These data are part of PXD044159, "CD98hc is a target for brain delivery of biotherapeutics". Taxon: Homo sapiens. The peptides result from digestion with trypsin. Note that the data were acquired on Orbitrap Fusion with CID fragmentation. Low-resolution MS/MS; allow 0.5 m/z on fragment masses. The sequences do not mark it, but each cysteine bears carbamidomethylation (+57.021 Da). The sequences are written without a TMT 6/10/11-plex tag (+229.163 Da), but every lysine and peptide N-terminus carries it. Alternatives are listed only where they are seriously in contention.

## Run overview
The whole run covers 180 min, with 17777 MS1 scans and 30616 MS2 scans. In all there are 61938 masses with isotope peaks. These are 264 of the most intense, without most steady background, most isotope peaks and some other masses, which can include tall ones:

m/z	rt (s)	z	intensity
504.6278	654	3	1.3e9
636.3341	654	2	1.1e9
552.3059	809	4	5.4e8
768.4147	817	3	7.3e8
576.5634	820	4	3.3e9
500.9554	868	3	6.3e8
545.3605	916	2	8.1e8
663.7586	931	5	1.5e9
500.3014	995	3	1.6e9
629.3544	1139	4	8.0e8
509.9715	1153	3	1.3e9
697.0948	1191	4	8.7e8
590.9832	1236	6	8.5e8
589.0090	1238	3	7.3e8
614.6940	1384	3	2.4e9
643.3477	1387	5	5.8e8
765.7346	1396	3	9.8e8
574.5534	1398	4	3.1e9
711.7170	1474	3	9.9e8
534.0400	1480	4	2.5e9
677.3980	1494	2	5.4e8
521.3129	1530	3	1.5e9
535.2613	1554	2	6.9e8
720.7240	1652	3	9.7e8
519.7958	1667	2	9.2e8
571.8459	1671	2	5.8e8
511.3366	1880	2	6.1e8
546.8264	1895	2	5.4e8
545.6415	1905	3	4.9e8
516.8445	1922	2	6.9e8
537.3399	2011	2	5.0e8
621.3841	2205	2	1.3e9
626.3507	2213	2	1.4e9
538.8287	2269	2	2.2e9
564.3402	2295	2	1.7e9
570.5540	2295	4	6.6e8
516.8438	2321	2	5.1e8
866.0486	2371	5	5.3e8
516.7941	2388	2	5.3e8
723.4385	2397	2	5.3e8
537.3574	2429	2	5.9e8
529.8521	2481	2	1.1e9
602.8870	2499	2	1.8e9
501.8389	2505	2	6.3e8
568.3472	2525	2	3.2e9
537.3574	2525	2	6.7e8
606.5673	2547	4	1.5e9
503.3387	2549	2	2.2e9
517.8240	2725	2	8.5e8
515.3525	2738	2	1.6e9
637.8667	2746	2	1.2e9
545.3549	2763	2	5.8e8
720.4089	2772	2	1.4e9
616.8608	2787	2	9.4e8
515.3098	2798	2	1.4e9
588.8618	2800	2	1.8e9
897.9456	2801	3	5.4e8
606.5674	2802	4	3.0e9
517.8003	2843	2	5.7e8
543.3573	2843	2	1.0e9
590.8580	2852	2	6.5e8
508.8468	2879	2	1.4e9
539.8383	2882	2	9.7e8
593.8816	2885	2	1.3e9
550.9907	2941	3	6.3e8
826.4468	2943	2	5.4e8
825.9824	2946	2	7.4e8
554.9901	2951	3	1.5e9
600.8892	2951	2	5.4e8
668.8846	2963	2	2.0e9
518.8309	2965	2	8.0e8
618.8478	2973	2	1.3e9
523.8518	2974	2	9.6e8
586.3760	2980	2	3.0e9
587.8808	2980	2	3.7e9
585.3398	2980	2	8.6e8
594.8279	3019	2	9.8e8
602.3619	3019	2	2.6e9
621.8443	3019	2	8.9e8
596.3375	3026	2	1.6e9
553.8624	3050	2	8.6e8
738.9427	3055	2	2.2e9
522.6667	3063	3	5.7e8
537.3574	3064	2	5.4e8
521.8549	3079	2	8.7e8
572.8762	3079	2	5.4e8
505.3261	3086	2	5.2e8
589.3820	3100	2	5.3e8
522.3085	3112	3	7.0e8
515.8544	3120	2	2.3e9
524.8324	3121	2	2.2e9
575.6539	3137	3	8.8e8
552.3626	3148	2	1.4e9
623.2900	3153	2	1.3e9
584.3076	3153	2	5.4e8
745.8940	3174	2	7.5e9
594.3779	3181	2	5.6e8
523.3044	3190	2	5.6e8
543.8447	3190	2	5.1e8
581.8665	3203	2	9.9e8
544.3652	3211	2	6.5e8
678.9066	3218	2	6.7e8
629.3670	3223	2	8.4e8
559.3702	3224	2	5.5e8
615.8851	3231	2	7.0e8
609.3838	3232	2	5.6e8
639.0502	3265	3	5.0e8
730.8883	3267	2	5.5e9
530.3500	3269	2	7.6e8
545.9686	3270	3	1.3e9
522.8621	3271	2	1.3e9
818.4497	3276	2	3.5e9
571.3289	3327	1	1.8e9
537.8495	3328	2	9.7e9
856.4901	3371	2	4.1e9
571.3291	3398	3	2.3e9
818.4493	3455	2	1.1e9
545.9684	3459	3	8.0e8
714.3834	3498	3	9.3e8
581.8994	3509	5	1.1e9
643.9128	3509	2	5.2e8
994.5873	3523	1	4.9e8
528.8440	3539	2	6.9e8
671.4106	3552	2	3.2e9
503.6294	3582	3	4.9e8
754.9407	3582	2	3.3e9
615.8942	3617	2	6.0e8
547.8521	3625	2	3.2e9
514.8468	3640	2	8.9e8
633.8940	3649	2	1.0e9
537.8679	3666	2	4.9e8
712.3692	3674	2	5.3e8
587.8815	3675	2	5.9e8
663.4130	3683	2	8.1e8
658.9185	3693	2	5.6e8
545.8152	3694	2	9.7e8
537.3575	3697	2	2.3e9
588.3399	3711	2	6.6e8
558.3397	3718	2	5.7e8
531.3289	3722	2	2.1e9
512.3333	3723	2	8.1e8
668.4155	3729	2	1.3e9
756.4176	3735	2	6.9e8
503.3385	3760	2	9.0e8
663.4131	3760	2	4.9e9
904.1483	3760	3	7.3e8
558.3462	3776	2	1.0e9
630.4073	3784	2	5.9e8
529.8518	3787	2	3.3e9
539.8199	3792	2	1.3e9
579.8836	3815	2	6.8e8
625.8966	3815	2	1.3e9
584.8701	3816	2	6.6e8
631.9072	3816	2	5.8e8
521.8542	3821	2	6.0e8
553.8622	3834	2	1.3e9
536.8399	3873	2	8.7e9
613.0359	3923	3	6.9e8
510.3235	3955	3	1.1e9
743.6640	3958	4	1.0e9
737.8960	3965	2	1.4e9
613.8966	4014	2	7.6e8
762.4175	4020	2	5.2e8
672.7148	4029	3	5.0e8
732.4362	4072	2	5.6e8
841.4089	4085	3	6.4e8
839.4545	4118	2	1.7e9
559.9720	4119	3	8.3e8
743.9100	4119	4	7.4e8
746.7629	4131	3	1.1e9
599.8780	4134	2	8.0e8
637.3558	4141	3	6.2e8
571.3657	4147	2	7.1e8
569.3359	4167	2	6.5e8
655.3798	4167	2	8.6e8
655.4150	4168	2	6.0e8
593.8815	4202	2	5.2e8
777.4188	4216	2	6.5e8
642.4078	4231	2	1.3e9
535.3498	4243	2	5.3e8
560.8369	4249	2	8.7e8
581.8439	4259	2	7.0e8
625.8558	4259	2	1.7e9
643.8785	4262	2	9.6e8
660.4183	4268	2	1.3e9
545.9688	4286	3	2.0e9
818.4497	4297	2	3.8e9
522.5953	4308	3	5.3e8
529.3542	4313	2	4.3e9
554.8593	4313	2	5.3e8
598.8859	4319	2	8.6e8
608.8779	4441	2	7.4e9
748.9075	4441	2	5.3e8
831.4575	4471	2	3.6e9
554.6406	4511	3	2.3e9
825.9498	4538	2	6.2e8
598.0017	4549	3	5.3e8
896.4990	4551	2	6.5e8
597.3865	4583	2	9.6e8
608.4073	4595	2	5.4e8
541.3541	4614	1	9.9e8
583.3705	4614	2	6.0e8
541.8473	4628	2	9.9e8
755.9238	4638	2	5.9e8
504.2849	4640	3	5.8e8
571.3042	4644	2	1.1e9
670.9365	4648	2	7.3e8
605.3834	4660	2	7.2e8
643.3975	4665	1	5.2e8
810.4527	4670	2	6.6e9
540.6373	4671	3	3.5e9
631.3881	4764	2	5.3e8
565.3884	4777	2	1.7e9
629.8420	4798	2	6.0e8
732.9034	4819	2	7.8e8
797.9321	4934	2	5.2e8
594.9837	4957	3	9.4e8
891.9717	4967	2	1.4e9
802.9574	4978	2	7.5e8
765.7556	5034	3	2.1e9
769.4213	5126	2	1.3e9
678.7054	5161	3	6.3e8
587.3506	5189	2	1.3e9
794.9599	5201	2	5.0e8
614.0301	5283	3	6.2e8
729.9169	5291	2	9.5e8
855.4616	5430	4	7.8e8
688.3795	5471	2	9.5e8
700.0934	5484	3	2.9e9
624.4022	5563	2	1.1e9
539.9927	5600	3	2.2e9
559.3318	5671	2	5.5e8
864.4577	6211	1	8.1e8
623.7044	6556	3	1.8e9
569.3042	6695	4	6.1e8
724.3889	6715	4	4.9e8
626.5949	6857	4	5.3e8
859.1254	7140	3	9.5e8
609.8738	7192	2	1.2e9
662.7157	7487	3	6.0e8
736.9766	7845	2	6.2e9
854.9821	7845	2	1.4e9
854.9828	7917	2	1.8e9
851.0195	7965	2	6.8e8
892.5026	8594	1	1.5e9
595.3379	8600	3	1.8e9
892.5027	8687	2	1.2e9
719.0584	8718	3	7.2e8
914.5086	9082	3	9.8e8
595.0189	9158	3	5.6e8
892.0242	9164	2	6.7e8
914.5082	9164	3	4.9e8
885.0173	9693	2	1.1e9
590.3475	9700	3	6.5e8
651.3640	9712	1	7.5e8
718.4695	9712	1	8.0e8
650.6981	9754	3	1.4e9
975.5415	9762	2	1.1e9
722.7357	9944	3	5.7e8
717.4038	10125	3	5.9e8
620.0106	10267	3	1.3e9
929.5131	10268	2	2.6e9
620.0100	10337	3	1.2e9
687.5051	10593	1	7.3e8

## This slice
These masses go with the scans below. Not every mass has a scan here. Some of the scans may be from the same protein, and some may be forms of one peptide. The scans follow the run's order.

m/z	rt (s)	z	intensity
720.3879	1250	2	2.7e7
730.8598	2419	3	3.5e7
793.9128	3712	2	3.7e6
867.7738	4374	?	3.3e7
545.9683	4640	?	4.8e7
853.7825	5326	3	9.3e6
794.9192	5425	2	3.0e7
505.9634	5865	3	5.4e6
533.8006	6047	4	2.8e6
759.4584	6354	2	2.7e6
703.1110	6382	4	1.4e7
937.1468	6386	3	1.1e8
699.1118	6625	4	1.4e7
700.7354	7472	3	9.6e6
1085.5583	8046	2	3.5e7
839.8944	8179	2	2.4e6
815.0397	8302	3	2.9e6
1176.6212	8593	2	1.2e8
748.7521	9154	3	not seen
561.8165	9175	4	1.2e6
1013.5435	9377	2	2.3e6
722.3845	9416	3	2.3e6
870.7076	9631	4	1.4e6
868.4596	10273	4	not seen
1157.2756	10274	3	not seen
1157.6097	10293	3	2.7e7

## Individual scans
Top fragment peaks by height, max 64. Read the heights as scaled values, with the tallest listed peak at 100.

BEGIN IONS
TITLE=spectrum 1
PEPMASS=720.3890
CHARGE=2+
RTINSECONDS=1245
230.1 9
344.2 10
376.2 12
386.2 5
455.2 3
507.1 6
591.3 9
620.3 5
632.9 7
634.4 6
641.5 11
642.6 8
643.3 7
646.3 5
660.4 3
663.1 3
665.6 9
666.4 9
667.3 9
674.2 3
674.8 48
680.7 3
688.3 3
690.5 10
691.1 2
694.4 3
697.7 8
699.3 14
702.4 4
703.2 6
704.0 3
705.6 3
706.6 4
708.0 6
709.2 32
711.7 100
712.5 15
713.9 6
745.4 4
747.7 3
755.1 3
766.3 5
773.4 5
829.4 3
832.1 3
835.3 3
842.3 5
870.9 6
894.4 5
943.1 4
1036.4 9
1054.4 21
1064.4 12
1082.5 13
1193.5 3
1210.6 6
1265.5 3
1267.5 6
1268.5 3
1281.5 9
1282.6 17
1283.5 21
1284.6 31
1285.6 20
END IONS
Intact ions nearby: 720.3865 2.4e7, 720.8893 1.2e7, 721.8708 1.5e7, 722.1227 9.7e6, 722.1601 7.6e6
Proposed sequence: RCQVCMK 0.99
Peaks accounted for: 711.7 p-18(2+), 1054.4 y6, 376.2 y1, 1064.4 b6, 1036.4 a6 or y6-18, 507.1 y2, 766.3 y4, 773.4 b4, 894.4 y5, 386.2 b1, 646.3 a3, 745.4 a4, 674.2 b3

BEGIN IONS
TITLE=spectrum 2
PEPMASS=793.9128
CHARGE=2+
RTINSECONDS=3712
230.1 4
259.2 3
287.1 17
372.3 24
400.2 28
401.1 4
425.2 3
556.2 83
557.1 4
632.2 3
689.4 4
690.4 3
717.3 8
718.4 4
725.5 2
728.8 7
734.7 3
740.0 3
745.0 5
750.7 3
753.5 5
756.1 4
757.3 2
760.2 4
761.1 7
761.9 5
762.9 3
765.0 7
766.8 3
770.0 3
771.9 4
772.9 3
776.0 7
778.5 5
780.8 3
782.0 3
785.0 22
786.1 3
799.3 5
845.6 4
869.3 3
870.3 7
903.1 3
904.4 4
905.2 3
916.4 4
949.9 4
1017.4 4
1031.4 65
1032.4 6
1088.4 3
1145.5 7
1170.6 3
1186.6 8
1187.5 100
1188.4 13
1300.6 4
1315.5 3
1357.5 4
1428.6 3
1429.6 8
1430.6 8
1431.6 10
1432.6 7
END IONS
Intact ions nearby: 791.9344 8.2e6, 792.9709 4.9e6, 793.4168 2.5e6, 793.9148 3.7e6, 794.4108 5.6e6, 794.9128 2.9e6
Proposed sequence: GIP[Oxidation]GFAGADGGP[Oxidation]GPR 0.75
Peaks accounted for: 1187.5 y13, 556.2 y6, 1031.4 b9, 400.2 b2, 372.3 a2, 785.0 p-18(2+), 287.1 b1, 1188.4 y13 13C, 717.3 b5, 870.3 y10, 1145.5 b11, 1032.4 b9 13C, 799.3 y9, 1300.6 y14, 557.1 y6 13C, 689.4 a5, 401.1 b2 13C, 1017.4 y11, 916.4 b8, 718.4 b5 13C, 1088.4 b10, 425.2 y4-17, 259.2 a1, 1315.5 b13, 1170.6 y13-17

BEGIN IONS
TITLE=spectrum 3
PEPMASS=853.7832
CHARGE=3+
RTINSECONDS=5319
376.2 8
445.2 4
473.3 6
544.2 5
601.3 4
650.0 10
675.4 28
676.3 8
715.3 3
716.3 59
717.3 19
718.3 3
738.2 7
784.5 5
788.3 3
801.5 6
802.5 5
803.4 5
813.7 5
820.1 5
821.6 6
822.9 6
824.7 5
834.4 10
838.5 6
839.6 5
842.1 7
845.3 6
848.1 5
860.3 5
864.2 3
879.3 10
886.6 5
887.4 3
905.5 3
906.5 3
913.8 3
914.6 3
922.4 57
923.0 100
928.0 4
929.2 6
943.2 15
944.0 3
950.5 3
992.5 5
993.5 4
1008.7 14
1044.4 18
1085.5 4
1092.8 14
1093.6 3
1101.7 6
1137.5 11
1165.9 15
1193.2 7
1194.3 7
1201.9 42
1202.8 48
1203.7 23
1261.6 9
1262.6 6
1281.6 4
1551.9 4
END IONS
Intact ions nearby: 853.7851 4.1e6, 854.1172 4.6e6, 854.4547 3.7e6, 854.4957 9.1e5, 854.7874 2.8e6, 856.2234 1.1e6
Proposed sequence: GWAGDSGPQGRP[Oxidation]GVFGLP[Oxidation]GEK 0.70
Peaks accounted for: 716.3 b5, 922.4 y16(2+), 675.4 y4, 717.3 b5 13C, 1044.4 y19(2+), 943.2 b17(2+), 1092.8 b20(2+), 1008.7 y18(2+), 1137.5 y20(2+), 879.3 y15(2+), 650.0 b11(2+), 1261.6 y10, 676.3 y4 13C, 376.2 y1, 738.2 y12(2+), 1262.6 y10 13C, 845.3 y6, 473.3 b2, 992.5 y7, 803.4 b6, 886.6 b16(2+), 860.3 b7, 784.5 b14(2+), 445.2 a2, 993.5 y7 13C, 601.3 b4, 1085.5 b9, 788.3 y5

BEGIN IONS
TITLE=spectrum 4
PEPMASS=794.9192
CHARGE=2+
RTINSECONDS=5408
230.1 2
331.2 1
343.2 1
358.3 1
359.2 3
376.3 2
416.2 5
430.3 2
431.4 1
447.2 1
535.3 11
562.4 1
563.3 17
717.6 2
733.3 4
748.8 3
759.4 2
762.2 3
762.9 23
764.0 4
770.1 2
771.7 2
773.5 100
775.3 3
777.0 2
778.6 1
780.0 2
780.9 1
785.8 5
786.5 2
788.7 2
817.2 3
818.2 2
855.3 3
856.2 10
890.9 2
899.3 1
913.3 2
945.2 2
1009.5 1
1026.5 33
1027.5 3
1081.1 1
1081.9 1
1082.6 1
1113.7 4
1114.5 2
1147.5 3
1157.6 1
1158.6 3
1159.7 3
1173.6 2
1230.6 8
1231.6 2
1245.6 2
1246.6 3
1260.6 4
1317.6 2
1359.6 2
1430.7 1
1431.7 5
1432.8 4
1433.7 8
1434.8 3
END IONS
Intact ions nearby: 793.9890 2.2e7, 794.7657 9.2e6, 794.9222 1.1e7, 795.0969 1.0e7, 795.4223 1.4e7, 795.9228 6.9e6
Proposed sequence: EGFP[Oxidation]GPP[Oxidation]GFIGPR 0.75
Peaks accounted for: 1026.5 y10, 563.3 b3, 535.3 a3, 1230.6 y12, 416.2 b2, 1260.6 b10, 733.3 b5, 359.2 b1, 1027.5 y10 13C, 1147.5 b9, 1173.6 y11, 1317.6 b11, 1231.6 y12 13C

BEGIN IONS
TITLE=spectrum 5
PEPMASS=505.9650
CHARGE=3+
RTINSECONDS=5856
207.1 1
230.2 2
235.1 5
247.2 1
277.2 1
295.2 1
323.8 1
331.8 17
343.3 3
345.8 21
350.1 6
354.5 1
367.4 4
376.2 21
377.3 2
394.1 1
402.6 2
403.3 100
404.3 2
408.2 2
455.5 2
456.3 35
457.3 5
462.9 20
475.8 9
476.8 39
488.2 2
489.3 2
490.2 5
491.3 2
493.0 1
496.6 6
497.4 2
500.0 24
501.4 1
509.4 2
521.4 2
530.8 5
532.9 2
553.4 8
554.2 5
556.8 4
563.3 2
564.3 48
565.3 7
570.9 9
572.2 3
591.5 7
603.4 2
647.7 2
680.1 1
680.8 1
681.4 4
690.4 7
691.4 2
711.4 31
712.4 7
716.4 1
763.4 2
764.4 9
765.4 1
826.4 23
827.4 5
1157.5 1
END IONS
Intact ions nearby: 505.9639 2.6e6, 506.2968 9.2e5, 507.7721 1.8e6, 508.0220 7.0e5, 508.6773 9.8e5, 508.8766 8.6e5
Proposed sequence: LIPHDFGMK 0.99
Peaks accounted for: 403.3 b5(2+), 564.3 y3, 476.8 b6(2+), 456.3 b2, 711.4 y4, 500.0 p-18(3+), 826.4 y5, 345.8 b4(2+), 376.2 y1, 570.9 b8(2+), 553.4 b3, 712.4 y4 13C, 690.4 b4, 565.3 y3 13C, 530.8 y7(2+), 827.4 y5 13C, 457.3 b2 13C, 490.2 y2-17, 343.3 b1, 377.3 y1 13C, 691.4 b4 13C

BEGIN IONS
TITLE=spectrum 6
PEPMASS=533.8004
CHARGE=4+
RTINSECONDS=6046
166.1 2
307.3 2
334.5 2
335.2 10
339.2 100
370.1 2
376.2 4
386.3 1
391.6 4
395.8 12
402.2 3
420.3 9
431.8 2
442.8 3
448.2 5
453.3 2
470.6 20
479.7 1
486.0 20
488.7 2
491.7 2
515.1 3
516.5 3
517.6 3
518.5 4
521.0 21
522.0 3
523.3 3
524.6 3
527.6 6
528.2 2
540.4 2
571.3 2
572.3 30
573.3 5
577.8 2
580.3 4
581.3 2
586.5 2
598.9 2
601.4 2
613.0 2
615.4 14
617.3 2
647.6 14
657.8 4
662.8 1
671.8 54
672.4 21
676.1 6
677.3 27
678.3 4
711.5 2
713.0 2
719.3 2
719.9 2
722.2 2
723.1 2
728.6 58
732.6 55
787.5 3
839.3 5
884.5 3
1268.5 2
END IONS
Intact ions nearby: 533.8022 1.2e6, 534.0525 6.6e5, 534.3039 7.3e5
Proposed sequence: GDP[Oxidation]GPP[Oxidation]GPPPVILPGM[Oxidation]K 0.80; else GDP[Oxidation]GPP[Oxidation]GPPPVILP[Oxidation]GMK 0.05
Peaks accounted for, taking the likeliest candidate: 339.2 y4(2+), 728.6 b13(2+), 732.6 y12(2+), 671.8 b12(2+), 572.3 b4, 677.3 y4, 615.4 b11(2+), 647.6 y10(2+), 395.8 y5(2+), 335.2 b5(2+), 420.3 b7(2+), 676.1 y11(2+), 573.3 b4 13C, 839.3 b7, 678.3 y4 13C, 580.3 y3, 376.2 y1, 402.2 b2, 523.3 y2, 515.1 b3, 581.3 y3 13C

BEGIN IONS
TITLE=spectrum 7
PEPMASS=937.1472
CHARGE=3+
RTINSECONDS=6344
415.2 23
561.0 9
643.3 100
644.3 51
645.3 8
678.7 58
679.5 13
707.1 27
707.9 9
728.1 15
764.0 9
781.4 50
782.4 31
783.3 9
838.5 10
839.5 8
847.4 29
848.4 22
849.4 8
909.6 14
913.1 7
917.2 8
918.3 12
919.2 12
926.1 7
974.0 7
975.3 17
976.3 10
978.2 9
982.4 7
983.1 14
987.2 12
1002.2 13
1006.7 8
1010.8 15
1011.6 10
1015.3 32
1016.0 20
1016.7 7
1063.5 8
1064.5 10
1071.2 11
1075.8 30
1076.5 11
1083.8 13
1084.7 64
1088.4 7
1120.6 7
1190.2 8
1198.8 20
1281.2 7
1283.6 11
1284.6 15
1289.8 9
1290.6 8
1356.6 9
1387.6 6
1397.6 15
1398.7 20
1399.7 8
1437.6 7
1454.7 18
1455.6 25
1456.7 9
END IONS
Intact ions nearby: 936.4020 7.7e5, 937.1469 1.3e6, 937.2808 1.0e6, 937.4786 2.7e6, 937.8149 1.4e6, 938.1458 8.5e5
Proposed sequence: GQP[Oxidation]GPVGPQGYNGPP[Oxidation]GLQGFP[Oxidation]GLQGR 0.65
Peaks accounted for: 643.3 y6, 678.7 y13(2+), 644.3 y6 13C, 781.4 b6, 1015.3 y20(2+), 782.4 b6 13C, 847.4 y8, 707.1 y14(2+), 415.2 b2, 1454.7 b13, 1397.6 b12, 728.1 b13(2+), 1283.6 b11, 1064.5 y21(2+), 838.5 b7, 764.0 y15(2+), 1289.8 b24(2+), 1063.5 b9, 1120.6 b10, 1437.6 b13-17

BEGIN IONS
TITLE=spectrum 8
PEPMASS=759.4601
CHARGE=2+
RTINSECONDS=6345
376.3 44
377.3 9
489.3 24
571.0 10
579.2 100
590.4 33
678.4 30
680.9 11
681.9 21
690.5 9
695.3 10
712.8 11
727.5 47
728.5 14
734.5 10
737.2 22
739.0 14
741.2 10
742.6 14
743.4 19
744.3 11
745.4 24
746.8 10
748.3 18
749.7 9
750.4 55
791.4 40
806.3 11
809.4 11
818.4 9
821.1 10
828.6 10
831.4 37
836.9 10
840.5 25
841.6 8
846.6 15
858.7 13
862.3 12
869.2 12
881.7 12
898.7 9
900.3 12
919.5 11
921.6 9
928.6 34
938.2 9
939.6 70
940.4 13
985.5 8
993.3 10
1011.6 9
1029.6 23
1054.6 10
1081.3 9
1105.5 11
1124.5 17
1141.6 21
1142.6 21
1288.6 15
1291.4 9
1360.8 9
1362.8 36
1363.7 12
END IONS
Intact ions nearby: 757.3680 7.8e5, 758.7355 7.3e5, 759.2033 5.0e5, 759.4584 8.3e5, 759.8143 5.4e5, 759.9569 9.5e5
Proposed sequence: FSDVLHTIK 0.99
Peaks accounted for: 579.2 b3, 939.6 y6, 750.4 p-18(2+), 727.5 y4, 376.3 y1, 791.4 b5, 928.6 b6, 590.4 y3, 678.4 b4, 840.5 y5, 489.3 y2, 1029.6 b7, 1142.6 b8, 1141.6 y8, 728.5 y4 13C, 940.4 y6 13C, 1054.6 y7, 377.3 b1, 921.6 y6-18, 1011.6 b7-18, 841.6 y5 13C

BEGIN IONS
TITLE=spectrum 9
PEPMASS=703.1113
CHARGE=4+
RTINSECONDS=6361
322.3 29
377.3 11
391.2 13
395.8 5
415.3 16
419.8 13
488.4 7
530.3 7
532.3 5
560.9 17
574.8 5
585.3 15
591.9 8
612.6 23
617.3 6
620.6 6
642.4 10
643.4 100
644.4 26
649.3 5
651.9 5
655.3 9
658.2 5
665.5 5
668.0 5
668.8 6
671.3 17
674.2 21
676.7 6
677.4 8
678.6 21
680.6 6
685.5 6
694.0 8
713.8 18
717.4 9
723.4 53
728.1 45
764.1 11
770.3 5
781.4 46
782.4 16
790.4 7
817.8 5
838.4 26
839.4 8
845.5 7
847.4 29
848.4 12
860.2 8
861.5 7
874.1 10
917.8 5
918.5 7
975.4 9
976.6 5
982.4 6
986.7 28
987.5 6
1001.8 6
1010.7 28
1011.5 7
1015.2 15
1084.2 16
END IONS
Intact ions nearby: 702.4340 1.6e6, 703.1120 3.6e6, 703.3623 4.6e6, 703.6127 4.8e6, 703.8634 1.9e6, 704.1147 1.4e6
Proposed sequence: GQP[Oxidation]GPVGPQGYNGPP[Oxidation]GLQGFP[Oxidation]GLQGR 0.65
Peaks accounted for: 643.4 y6, 781.4 b6, 728.1 b13(2+), 847.4 y8, 322.3 y6(2+), 1010.7 b19(2+), 986.7 y19(2+), 644.4 y6 13C, 838.4 b7, 678.6 y13(2+), 1084.2 b20(2+), 782.4 b6 13C, 415.3 b2, 1015.2 y20(2+), 585.3 b4, 419.8 b7(2+), 391.2 b6(2+), 848.4 y8 13C, 764.1 y15(2+), 874.1 y17(2+), 642.4 b11(2+), 975.4 y9, 839.4 b7 13C, 488.4 y9(2+), 790.4 y7, 530.3 y5, 845.5 y16(2+), 976.6 y9 13C, 395.8 y7(2+)

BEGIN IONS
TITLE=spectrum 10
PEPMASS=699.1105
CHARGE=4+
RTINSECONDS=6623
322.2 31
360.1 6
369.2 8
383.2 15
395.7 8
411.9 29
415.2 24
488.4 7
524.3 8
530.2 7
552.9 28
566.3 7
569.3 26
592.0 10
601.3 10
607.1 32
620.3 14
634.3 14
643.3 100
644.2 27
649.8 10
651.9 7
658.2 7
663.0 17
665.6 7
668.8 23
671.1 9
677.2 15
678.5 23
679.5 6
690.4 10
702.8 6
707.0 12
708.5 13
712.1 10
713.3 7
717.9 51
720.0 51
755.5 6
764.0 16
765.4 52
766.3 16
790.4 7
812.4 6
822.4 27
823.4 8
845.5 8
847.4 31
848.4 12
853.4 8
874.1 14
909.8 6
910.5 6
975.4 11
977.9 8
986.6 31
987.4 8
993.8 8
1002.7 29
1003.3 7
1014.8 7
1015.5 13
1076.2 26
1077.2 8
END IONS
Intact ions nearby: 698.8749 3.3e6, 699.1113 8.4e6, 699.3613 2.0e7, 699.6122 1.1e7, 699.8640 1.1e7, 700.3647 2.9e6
Proposed sequence: GQPGPVGPQGYNGPP[Oxidation]GLQGFP[Oxidation]GLQGR 0.70
Peaks accounted for: 643.3 y6, 765.4 b6, 720.0 b13(2+), 986.6 y19(2+), 322.2 y6(2+), 847.4 y8, 1002.7 b19(2+), 822.4 b7, 644.2 y6 13C, 569.3 b4, 1076.2 b20(2+), 415.2 b2, 678.5 y13(2+), 764.0 y15(2+), 766.3 b6 13C, 874.1 y17(2+), 848.4 y8 13C, 707.0 y14(2+), 975.4 y9, 853.4 b16(2+), 823.4 b7 13C, 395.7 y7(2+), 845.5 y16(2+), 530.2 y5, 488.4 y9(2+), 790.4 y7, 1014.8 y20(2+), 360.1 y3

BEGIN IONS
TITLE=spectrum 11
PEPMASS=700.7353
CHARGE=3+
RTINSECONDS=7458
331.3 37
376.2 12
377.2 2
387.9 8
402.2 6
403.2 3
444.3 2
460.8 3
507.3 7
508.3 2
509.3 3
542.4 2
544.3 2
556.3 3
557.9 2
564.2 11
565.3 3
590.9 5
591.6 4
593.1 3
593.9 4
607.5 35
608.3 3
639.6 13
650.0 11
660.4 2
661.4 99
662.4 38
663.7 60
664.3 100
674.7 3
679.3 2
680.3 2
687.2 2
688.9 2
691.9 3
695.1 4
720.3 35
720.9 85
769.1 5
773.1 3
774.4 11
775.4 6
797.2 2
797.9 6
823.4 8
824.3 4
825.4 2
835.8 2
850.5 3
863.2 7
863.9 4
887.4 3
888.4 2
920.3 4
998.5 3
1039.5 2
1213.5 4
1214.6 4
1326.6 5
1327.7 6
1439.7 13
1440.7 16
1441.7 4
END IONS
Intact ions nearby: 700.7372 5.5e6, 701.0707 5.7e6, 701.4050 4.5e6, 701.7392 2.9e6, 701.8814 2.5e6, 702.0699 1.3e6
Proposed sequence: GDPGPP[Oxidation]GPPPVILPGMK 0.65
Peaks accounted for: 664.3 b12(2+), 661.4 y4, 720.9 b13(2+), 662.4 y4 13C, 331.3 y4(2+), 607.5 b11(2+), 1439.7 b13, 639.6 y10(2+), 376.2 y1, 774.4 y5, 564.2 y3, 387.9 y5(2+), 823.4 b7, 507.3 y2, 775.4 y5 13C, 402.2 b2, 590.9 y9(2+), 769.1 b14(2+), 1326.6 b12, 1213.5 b11, 824.3 b7 13C, 1214.6 b11 13C, 920.3 b8, 556.3 b4, 460.8 b8(2+), 509.3 b9(2+), 773.1 y13(2+), 887.4 y6, 565.3 y3 13C, 444.3 y6(2+), 377.2 y1 13C, 542.4 y8(2+), 508.3 y2 13C, 888.4 y6 13C

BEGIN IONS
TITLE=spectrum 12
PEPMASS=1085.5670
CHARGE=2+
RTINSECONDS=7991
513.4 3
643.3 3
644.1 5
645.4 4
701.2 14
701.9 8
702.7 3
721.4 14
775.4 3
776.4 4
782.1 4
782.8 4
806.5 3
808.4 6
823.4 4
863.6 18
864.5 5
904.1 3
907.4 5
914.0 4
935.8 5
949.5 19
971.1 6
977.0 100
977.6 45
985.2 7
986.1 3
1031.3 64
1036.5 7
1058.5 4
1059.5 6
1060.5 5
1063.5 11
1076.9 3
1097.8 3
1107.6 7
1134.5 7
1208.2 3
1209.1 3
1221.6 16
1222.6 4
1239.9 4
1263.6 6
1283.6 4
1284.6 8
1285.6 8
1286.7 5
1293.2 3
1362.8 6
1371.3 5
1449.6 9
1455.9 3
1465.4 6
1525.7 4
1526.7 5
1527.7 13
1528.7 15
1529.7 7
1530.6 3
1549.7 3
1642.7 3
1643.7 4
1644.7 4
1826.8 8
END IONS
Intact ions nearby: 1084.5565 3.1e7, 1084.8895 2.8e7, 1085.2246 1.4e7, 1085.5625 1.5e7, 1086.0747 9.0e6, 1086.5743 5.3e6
Proposed sequence: NPGFYVEANPMPTFK 0.90
Peaks accounted for: 949.5 y6, 1221.6 b9, 1528.7 b12-18, 721.4 y4, 1063.5 y7, 1449.6 b11, 1826.8 y14, 1107.6 b8, 1036.5 b7, 1134.5 y8, 808.4 b5, 1263.6 y9, 1362.8 y10, 1526.7 y11 13C, 907.4 b6, 914.0 y14(2+), 1525.7 y11, 645.4 b4, 1222.6 b9 13C

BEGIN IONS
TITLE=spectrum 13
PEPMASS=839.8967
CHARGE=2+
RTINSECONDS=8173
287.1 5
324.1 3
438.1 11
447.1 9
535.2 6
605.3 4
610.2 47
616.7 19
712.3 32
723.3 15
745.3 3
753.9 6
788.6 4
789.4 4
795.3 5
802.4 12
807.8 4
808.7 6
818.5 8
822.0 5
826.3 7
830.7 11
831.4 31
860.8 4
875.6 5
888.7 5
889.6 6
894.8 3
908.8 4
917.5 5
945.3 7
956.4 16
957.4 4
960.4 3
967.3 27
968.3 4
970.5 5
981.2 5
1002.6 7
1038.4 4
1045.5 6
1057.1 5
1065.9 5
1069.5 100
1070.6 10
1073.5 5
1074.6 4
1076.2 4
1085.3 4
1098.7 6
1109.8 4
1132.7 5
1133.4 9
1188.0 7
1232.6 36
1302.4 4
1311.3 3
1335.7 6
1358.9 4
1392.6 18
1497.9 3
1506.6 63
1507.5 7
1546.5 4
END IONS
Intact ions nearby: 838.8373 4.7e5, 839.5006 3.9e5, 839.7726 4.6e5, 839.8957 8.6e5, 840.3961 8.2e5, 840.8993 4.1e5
Proposed sequence: FSTM[Oxidation]PFLYCNPG 0.99
Peaks accounted for: 1069.5 b7, 1506.6 b10, 610.2 y5, 1232.6 b8, 712.3 b4, 967.3 y8, 1392.6 b9, 956.4 b6, 723.3 y6, 830.7 p-18(2+), 1070.6 b7 13C, 447.1 y4, 1507.5 b10 13C, 287.1 y3, 968.3 y8 13C, 957.4 b6 13C

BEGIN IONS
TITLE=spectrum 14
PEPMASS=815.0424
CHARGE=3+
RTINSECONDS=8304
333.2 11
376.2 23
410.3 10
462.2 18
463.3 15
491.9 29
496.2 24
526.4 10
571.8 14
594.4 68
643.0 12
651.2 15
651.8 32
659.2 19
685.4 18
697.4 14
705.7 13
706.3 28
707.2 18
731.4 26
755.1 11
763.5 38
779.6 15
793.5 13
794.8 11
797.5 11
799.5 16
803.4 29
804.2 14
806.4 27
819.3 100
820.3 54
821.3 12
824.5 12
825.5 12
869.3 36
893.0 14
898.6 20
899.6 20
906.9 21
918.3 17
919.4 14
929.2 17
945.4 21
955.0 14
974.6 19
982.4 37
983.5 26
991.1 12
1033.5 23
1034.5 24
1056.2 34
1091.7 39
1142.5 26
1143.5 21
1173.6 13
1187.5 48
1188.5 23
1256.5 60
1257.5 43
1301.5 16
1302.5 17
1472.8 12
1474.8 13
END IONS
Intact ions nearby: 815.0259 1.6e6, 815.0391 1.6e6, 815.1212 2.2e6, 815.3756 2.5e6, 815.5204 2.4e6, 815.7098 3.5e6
Proposed sequence: TMPFLYCNPGDVCYYASR 0.99
Peaks accounted for: 819.3 y6, 594.4 y10(2+), 1256.5 b8, 820.3 y6 13C, 1187.5 y10, 1257.5 b8 13C, 1091.7 b16(2+), 763.5 b11(2+), 982.4 b6, 869.3 y14(2+), 1056.2 b15(2+), 706.3 b4, 1142.5 b7, 983.5 b6 13C, 731.4 y12(2+), 496.2 y4, 1033.5 y8, 1188.5 y10 13C, 1143.5 b7 13C, 659.2 y5, 974.6 b14(2+), 462.2 b2, 918.3 y7, 1302.5 y11 13C, 1301.5 y11, 651.2 y11(2+), 893.0 b13(2+), 705.7 b10(2+), 333.2 y3, 410.3 y6(2+) or b5(2+)

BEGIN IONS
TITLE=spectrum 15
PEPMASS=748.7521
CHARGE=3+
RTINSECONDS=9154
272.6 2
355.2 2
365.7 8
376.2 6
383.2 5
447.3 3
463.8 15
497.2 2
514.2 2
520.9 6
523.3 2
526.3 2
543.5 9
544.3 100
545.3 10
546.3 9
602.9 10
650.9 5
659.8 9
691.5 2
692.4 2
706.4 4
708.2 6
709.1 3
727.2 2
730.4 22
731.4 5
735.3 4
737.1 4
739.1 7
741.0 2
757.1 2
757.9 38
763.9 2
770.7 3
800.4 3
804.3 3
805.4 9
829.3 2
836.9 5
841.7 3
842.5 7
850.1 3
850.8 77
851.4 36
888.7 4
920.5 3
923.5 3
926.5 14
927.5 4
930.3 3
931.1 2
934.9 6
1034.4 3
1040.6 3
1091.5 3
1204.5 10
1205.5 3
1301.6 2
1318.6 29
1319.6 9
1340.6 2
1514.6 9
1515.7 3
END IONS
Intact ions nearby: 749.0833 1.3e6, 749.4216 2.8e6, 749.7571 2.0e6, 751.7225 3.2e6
Proposed sequence: TEFVVDNGLNPVWPAK 0.99
Peaks accounted for: 544.3 y3, 850.8 b13(2+), 757.9 b12(2+), 1318.6 b10, 730.4 y4, 463.8 y6(2+), 926.5 y6, 545.3 y3 13C, 602.9 b9(2+), 1204.5 b9, 1514.6 b12, 805.4 b5, 659.8 b10(2+), 1319.6 b10 13C, 365.7 y4(2+), 376.2 y1, 708.2 b11(2+), 520.9 y7(2+), 934.9 b15(2+), 650.9 b10-18(2+), 731.4 y4 13C, 927.5 y6 13C, 706.4 b4, 1040.6 y7, 920.5 b6, 447.3 y2, 1515.7 b12 13C, 1034.4 b7, 1205.5 b9 13C, 1091.5 b8, 272.6 y3(2+), 526.3 y3-18, 1301.6 b10-17

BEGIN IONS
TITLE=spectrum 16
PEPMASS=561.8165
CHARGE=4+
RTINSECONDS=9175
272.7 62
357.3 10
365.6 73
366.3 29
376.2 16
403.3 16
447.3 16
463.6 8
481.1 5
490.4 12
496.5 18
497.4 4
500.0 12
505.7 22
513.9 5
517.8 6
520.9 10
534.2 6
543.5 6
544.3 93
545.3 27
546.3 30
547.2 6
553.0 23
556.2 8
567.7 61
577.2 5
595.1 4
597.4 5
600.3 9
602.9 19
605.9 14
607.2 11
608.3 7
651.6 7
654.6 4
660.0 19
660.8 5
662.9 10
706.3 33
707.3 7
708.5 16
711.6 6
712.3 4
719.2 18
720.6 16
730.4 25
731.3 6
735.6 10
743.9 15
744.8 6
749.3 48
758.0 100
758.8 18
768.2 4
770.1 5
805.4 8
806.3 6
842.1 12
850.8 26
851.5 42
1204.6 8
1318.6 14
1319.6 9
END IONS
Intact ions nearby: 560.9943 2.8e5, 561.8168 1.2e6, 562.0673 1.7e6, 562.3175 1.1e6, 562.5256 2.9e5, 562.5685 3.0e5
The same neutral mass as scan 15, in a different charge state and at about the same time. The peaks in common include scan 15's b13(2+), y1, y2, y3, y3(2+), y4, y4(2+) and y7(2+).
Proposed sequence: TEFVVDNGLNPVWPAK 0.99
Peaks accounted for: 758.0 b12(2+), 544.3 y3, 365.6 y4(2+), 272.7 y3(2+), 706.3 b4, 546.3 b8(2+), 545.3 y3 13C, 850.8 b13(2+), 730.4 y4, 660.0 b10(2+), 602.9 b9(2+), 403.3 b5(2+), 447.3 y2, 376.2 y1, 720.6 y11(2+), 708.5 b11(2+), 605.9 y9(2+), 1318.6 b10, 842.1 b13-18(2+), 607.2 b3, 662.9 y10(2+), 520.9 y7(2+), 1319.6 b10 13C, 805.4 b5, 1204.6 b9, 707.3 b4 13C, 731.3 y4 13C, 806.3 b5 13C, 577.2 y8(2+), 770.1 y12(2+)

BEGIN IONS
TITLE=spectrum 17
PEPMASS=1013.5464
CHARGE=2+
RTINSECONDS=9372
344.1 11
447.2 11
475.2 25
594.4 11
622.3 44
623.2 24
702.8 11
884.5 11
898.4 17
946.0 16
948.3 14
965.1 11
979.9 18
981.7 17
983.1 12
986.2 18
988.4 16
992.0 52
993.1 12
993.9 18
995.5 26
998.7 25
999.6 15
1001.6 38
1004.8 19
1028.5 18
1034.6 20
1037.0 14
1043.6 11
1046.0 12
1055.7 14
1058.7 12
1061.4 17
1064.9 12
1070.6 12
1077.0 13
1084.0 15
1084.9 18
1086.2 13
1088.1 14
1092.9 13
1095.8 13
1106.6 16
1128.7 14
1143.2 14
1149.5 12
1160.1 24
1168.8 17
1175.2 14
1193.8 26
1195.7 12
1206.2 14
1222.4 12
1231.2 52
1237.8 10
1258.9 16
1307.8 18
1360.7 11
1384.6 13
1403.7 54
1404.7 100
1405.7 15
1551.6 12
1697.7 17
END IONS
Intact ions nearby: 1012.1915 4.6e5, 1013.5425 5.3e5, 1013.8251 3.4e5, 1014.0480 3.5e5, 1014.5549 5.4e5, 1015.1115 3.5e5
Proposed sequence: VALEQQYWLYQLSR 0.60
Peaks accounted for: 1004.8 p-18(2+), 898.4 b6, 1061.4 b7, 1697.7 y13, 1128.7 y8, 1384.6 y10, 1360.7 b9

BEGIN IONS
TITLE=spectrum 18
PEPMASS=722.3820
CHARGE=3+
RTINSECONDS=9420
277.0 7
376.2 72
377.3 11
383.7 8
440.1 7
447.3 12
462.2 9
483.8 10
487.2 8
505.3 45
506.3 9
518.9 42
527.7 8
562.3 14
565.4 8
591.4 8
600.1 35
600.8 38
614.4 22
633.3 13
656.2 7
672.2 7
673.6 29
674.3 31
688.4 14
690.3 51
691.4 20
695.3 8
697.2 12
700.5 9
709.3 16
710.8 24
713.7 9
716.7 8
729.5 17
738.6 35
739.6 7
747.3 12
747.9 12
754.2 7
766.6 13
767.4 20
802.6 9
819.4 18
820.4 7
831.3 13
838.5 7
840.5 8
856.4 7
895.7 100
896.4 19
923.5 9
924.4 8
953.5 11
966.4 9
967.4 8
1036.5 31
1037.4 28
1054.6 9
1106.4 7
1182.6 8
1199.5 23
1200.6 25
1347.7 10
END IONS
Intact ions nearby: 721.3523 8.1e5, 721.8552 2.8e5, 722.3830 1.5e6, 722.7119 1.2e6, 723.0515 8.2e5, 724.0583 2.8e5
Proposed sequence: WSGYSLLYFEGQEK 0.99
Peaks accounted for: 895.7 b13(2+), 376.2 y1, 690.3 y4, 505.3 y2, 518.9 b7(2+), 600.8 b8(2+), 738.6 b10(2+), 1036.5 b7, 674.3 b9(2+), 1199.5 b8, 691.4 y4 13C, 819.4 y5, 729.5 b10-18(2+), 633.3 y3, 377.3 y1 13C, 483.8 y6(2+), 923.5 b6, 506.3 y2 13C, 966.4 y6, 462.2 b6(2+), 716.7 p-18(3+), 487.2 y2-18, 565.4 y7(2+), 591.4 b8-18(2+), 695.3 a4, 820.4 y5 13C, 672.2 y4-18

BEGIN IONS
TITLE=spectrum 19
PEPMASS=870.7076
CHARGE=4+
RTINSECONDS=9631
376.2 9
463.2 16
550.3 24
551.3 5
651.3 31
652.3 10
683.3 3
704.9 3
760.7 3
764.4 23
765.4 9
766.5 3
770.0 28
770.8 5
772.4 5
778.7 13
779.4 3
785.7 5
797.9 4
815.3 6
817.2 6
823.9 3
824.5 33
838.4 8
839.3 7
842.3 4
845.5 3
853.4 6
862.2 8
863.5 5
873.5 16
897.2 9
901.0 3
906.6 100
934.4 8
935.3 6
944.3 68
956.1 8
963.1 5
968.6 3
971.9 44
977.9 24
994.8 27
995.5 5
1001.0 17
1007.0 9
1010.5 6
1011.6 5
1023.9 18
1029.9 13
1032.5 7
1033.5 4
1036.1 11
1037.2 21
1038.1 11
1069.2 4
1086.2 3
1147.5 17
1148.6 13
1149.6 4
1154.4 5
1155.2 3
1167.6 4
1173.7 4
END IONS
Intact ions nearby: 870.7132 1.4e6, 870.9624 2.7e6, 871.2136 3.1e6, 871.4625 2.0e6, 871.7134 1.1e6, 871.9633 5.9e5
Proposed sequence: NGILYLEDPVNHEWYPHYFVLTSSK 0.99
Peaks accounted for: 906.6 b20(3+), 651.3 y4, 770.0 b17(3+), 550.3 y3, 764.4 y5, 1037.2 b15(2+), 1147.5 b8, 463.2 y2, 1148.6 b8 13C, 778.7 y17(3+), 652.3 y4 13C, 376.2 y1, 765.4 y5 13C, 1032.5 b7, 1010.5 y7, 772.4 b5-18, 863.5 y6, 1011.6 y7 13C, 551.3 y3 13C, 1033.5 b7 13C, 1173.7 y8, 797.9 b12(2+), 1069.2 y15(2+), 845.5 y6-18

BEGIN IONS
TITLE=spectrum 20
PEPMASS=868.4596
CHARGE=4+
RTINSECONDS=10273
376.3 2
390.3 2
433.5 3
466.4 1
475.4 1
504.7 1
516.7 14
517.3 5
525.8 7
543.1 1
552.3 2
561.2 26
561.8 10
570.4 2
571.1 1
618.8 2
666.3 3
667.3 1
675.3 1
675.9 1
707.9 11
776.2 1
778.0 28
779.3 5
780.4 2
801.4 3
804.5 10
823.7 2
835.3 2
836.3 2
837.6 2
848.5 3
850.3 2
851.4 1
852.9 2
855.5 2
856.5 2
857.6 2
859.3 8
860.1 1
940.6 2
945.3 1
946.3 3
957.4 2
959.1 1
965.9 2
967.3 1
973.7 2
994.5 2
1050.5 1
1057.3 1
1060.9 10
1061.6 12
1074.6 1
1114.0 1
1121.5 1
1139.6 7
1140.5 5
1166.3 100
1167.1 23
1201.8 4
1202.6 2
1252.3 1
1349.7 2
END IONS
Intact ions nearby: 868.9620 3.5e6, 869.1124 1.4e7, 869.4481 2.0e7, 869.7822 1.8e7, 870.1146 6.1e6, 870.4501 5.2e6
Proposed sequence: SYWLSTTAPLPMMPVAEDEIKP[Oxidation]YISR with an M+1 precursor 0.40; else SYWLSTTAPLPM[Oxidation]MPVAEDEIKPYISR with an M+1 precursor 0.20; else SYWLSTTAPLPMM[Oxidation]PVAEDEIKPYISR with an M+1 precursor 0.15; else SYWLSTTAPLP[Oxidation]MMPVAEDEIKPYISR with an M+1 precursor 0.05
Peaks accounted for, taking the likeliest candidate: 1166.3 y18(2+), 778.0 y18(3+), 707.9 y16(3+), 1060.9 y16(2+), 561.8 y7(2+), 1139.6 b8, 1140.5 b8 13C, 779.3 b4, 1201.8 y19(2+), 666.3 b3, 801.4 y19(3+), 848.5 b5-18, 835.3 y20(3+), 570.4 b8(2+), 780.4 b4 13C, 667.3 b3 13C

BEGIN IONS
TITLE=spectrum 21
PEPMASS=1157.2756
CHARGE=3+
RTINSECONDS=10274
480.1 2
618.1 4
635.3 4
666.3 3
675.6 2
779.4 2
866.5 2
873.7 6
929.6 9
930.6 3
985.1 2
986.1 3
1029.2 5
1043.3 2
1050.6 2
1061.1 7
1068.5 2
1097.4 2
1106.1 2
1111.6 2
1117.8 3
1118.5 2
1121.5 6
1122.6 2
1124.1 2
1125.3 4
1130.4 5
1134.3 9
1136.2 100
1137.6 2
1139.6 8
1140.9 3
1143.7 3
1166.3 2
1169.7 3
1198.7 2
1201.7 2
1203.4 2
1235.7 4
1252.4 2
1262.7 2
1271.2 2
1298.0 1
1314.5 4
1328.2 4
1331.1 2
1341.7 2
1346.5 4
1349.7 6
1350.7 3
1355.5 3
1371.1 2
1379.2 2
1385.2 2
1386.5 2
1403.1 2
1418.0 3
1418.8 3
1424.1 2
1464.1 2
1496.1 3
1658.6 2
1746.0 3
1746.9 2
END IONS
Proposed sequence: SYWLSTTAPLPM[Oxidation]MPVAEDEIKPYISR 0.50; else SYWLSTTAPLPMM[Oxidation]PVAEDEIKPYISR 0.45
Peaks accounted for, taking the likeliest candidate: 929.6 y23-18(3+), 1139.6 b8, 873.7 y13(2+), 1121.5 b8-18, 635.3 y5, 1746.0 y13, 666.3 b3, 1117.8 y17(2+), 1166.3 y18(2+), 1068.5 b7, 1201.7 y19(2+), 779.4 b4, 1252.4 y20(2+), 1122.6 b8-18 13C, 1746.9 y13 13C

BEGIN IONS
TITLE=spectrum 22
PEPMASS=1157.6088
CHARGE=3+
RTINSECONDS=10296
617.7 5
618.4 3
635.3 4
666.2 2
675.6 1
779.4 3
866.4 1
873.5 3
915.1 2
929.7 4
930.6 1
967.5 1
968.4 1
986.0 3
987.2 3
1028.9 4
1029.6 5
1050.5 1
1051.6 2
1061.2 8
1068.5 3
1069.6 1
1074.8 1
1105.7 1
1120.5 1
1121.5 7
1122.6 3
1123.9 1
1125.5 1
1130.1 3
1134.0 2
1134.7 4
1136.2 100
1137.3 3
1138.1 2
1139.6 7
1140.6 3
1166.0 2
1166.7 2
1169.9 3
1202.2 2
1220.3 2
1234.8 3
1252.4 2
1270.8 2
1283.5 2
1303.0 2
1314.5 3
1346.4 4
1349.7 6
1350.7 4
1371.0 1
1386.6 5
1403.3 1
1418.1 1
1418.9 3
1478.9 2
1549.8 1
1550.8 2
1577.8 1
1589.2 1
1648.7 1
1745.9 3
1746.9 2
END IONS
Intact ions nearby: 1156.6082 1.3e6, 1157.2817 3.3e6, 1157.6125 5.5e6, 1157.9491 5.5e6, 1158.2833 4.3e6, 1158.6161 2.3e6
Proposed sequence: SYWLSTTAPLPMM[Oxidation]PVAEDEIKPYISR with an M+1 precursor 0.85
Peaks accounted for: 1139.6 b8, 1121.5 b8-18, 1346.4 y22(2+), 635.3 y5, 1745.9 y13, 873.5 y13(2+), 1122.6 b8-18 13C, 1068.5 b7, 779.4 b4, 1140.6 b8 13C, 1234.8 y8, 1746.9 y13 13C, 1252.4 y20(2+), 1069.6 b7 13C

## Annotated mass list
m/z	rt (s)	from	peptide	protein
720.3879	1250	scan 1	RCQVCMK	COL4A2 (or a close relative)
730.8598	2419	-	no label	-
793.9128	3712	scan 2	GIP[Oxidation]GFAGADGGP[Oxidation]GPR (uncertain)	COL4A2, if the peptide is right
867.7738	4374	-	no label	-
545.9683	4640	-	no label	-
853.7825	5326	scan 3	GWAGDSGPQGRP[Oxidation]GVFGLP[Oxidation]GEK (uncertain)	COL4A2, if the peptide is right
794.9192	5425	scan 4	EGFP[Oxidation]GPP[Oxidation]GFIGPR (uncertain)	COL4A2, if the peptide is right
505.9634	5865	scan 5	LIPHDFGMK	PARP1
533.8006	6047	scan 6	GDP[Oxidation]GPP[Oxidation]GPPPVILPGM[Oxidation]K (site uncertain)	COL4A2
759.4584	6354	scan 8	FSDVLHTIK	PLCG1
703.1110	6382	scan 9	GQP[Oxidation]GPVGPQGYNGPP[Oxidation]GLQGFP[Oxidation]GLQGR (uncertain)	COL4A2, if the peptide is right
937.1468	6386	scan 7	GQP[Oxidation]GPVGPQGYNGPP[Oxidation]GLQGFP[Oxidation]GLQGR (uncertain)	COL4A2, if the peptide is right
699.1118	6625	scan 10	GQPGPVGPQGYNGPP[Oxidation]GLQGFP[Oxidation]GLQGR (uncertain)	COL4A2, if the peptide is right
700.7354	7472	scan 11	GDPGPP[Oxidation]GPPPVILPGMK (uncertain)	COL4A2, if the peptide is right
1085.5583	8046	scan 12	NPGFYVEANPMPTFK	PLCG1
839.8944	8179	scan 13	FSTM[Oxidation]PFLYCNPG	COL4A2
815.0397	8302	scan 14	TMPFLYCNPGDVCYYASR	COL4A2
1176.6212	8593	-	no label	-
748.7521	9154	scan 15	TEFVVDNGLNPVWPAK	PLCG1
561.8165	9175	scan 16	TEFVVDNGLNPVWPAK	PLCG1
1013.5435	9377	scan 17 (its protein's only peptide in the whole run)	VALEQQYWLYQLSR (uncertain)	SPTBN4, if the peptide is right (rests on one peptide)
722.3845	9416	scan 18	WSGYSLLYFEGQEK	COL4A2
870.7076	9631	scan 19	NGILYLEDPVNHEWYPHYFVLTSSK	PLCG1
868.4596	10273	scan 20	SYWLSTTAPLPMMPVAEDEIKP[Oxidation]YISR with an M+1 precursor (site uncertain)	COL4A2
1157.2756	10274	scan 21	SYWLSTTAPLPM[Oxidation]MPVAEDEIKPYISR (site uncertain)	COL4A2
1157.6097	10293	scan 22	SYWLSTTAPLPMM[Oxidation]PVAEDEIKPYISR with an M+1 precursor	COL4A2

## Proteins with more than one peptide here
- Scans 1, 6, 13, 14, 18, 20, 21 and 22: 6 peptides of Collagen alpha-2(IV) chain (COL4A2, P08572). These scans cover residues 971-987, 1512-1525, 1541-1560, 1564-1589 and 1704-1710 of its 1712 residues. 1 of the peptides could also come from a close relative. Scans 2, 3, 4, 7, 9, 10 and 11 may belong here too.
- Scans 8, 12, 15, 16 and 19: 4 peptides of 1-phosphatidylinositol 4,5-bisphosphate phosphodiesterase gamma-1 (PLCG1, P19174). These scans cover residues 390-398, 492-516, 779-793 and 1128-1143 of its 1290 residues.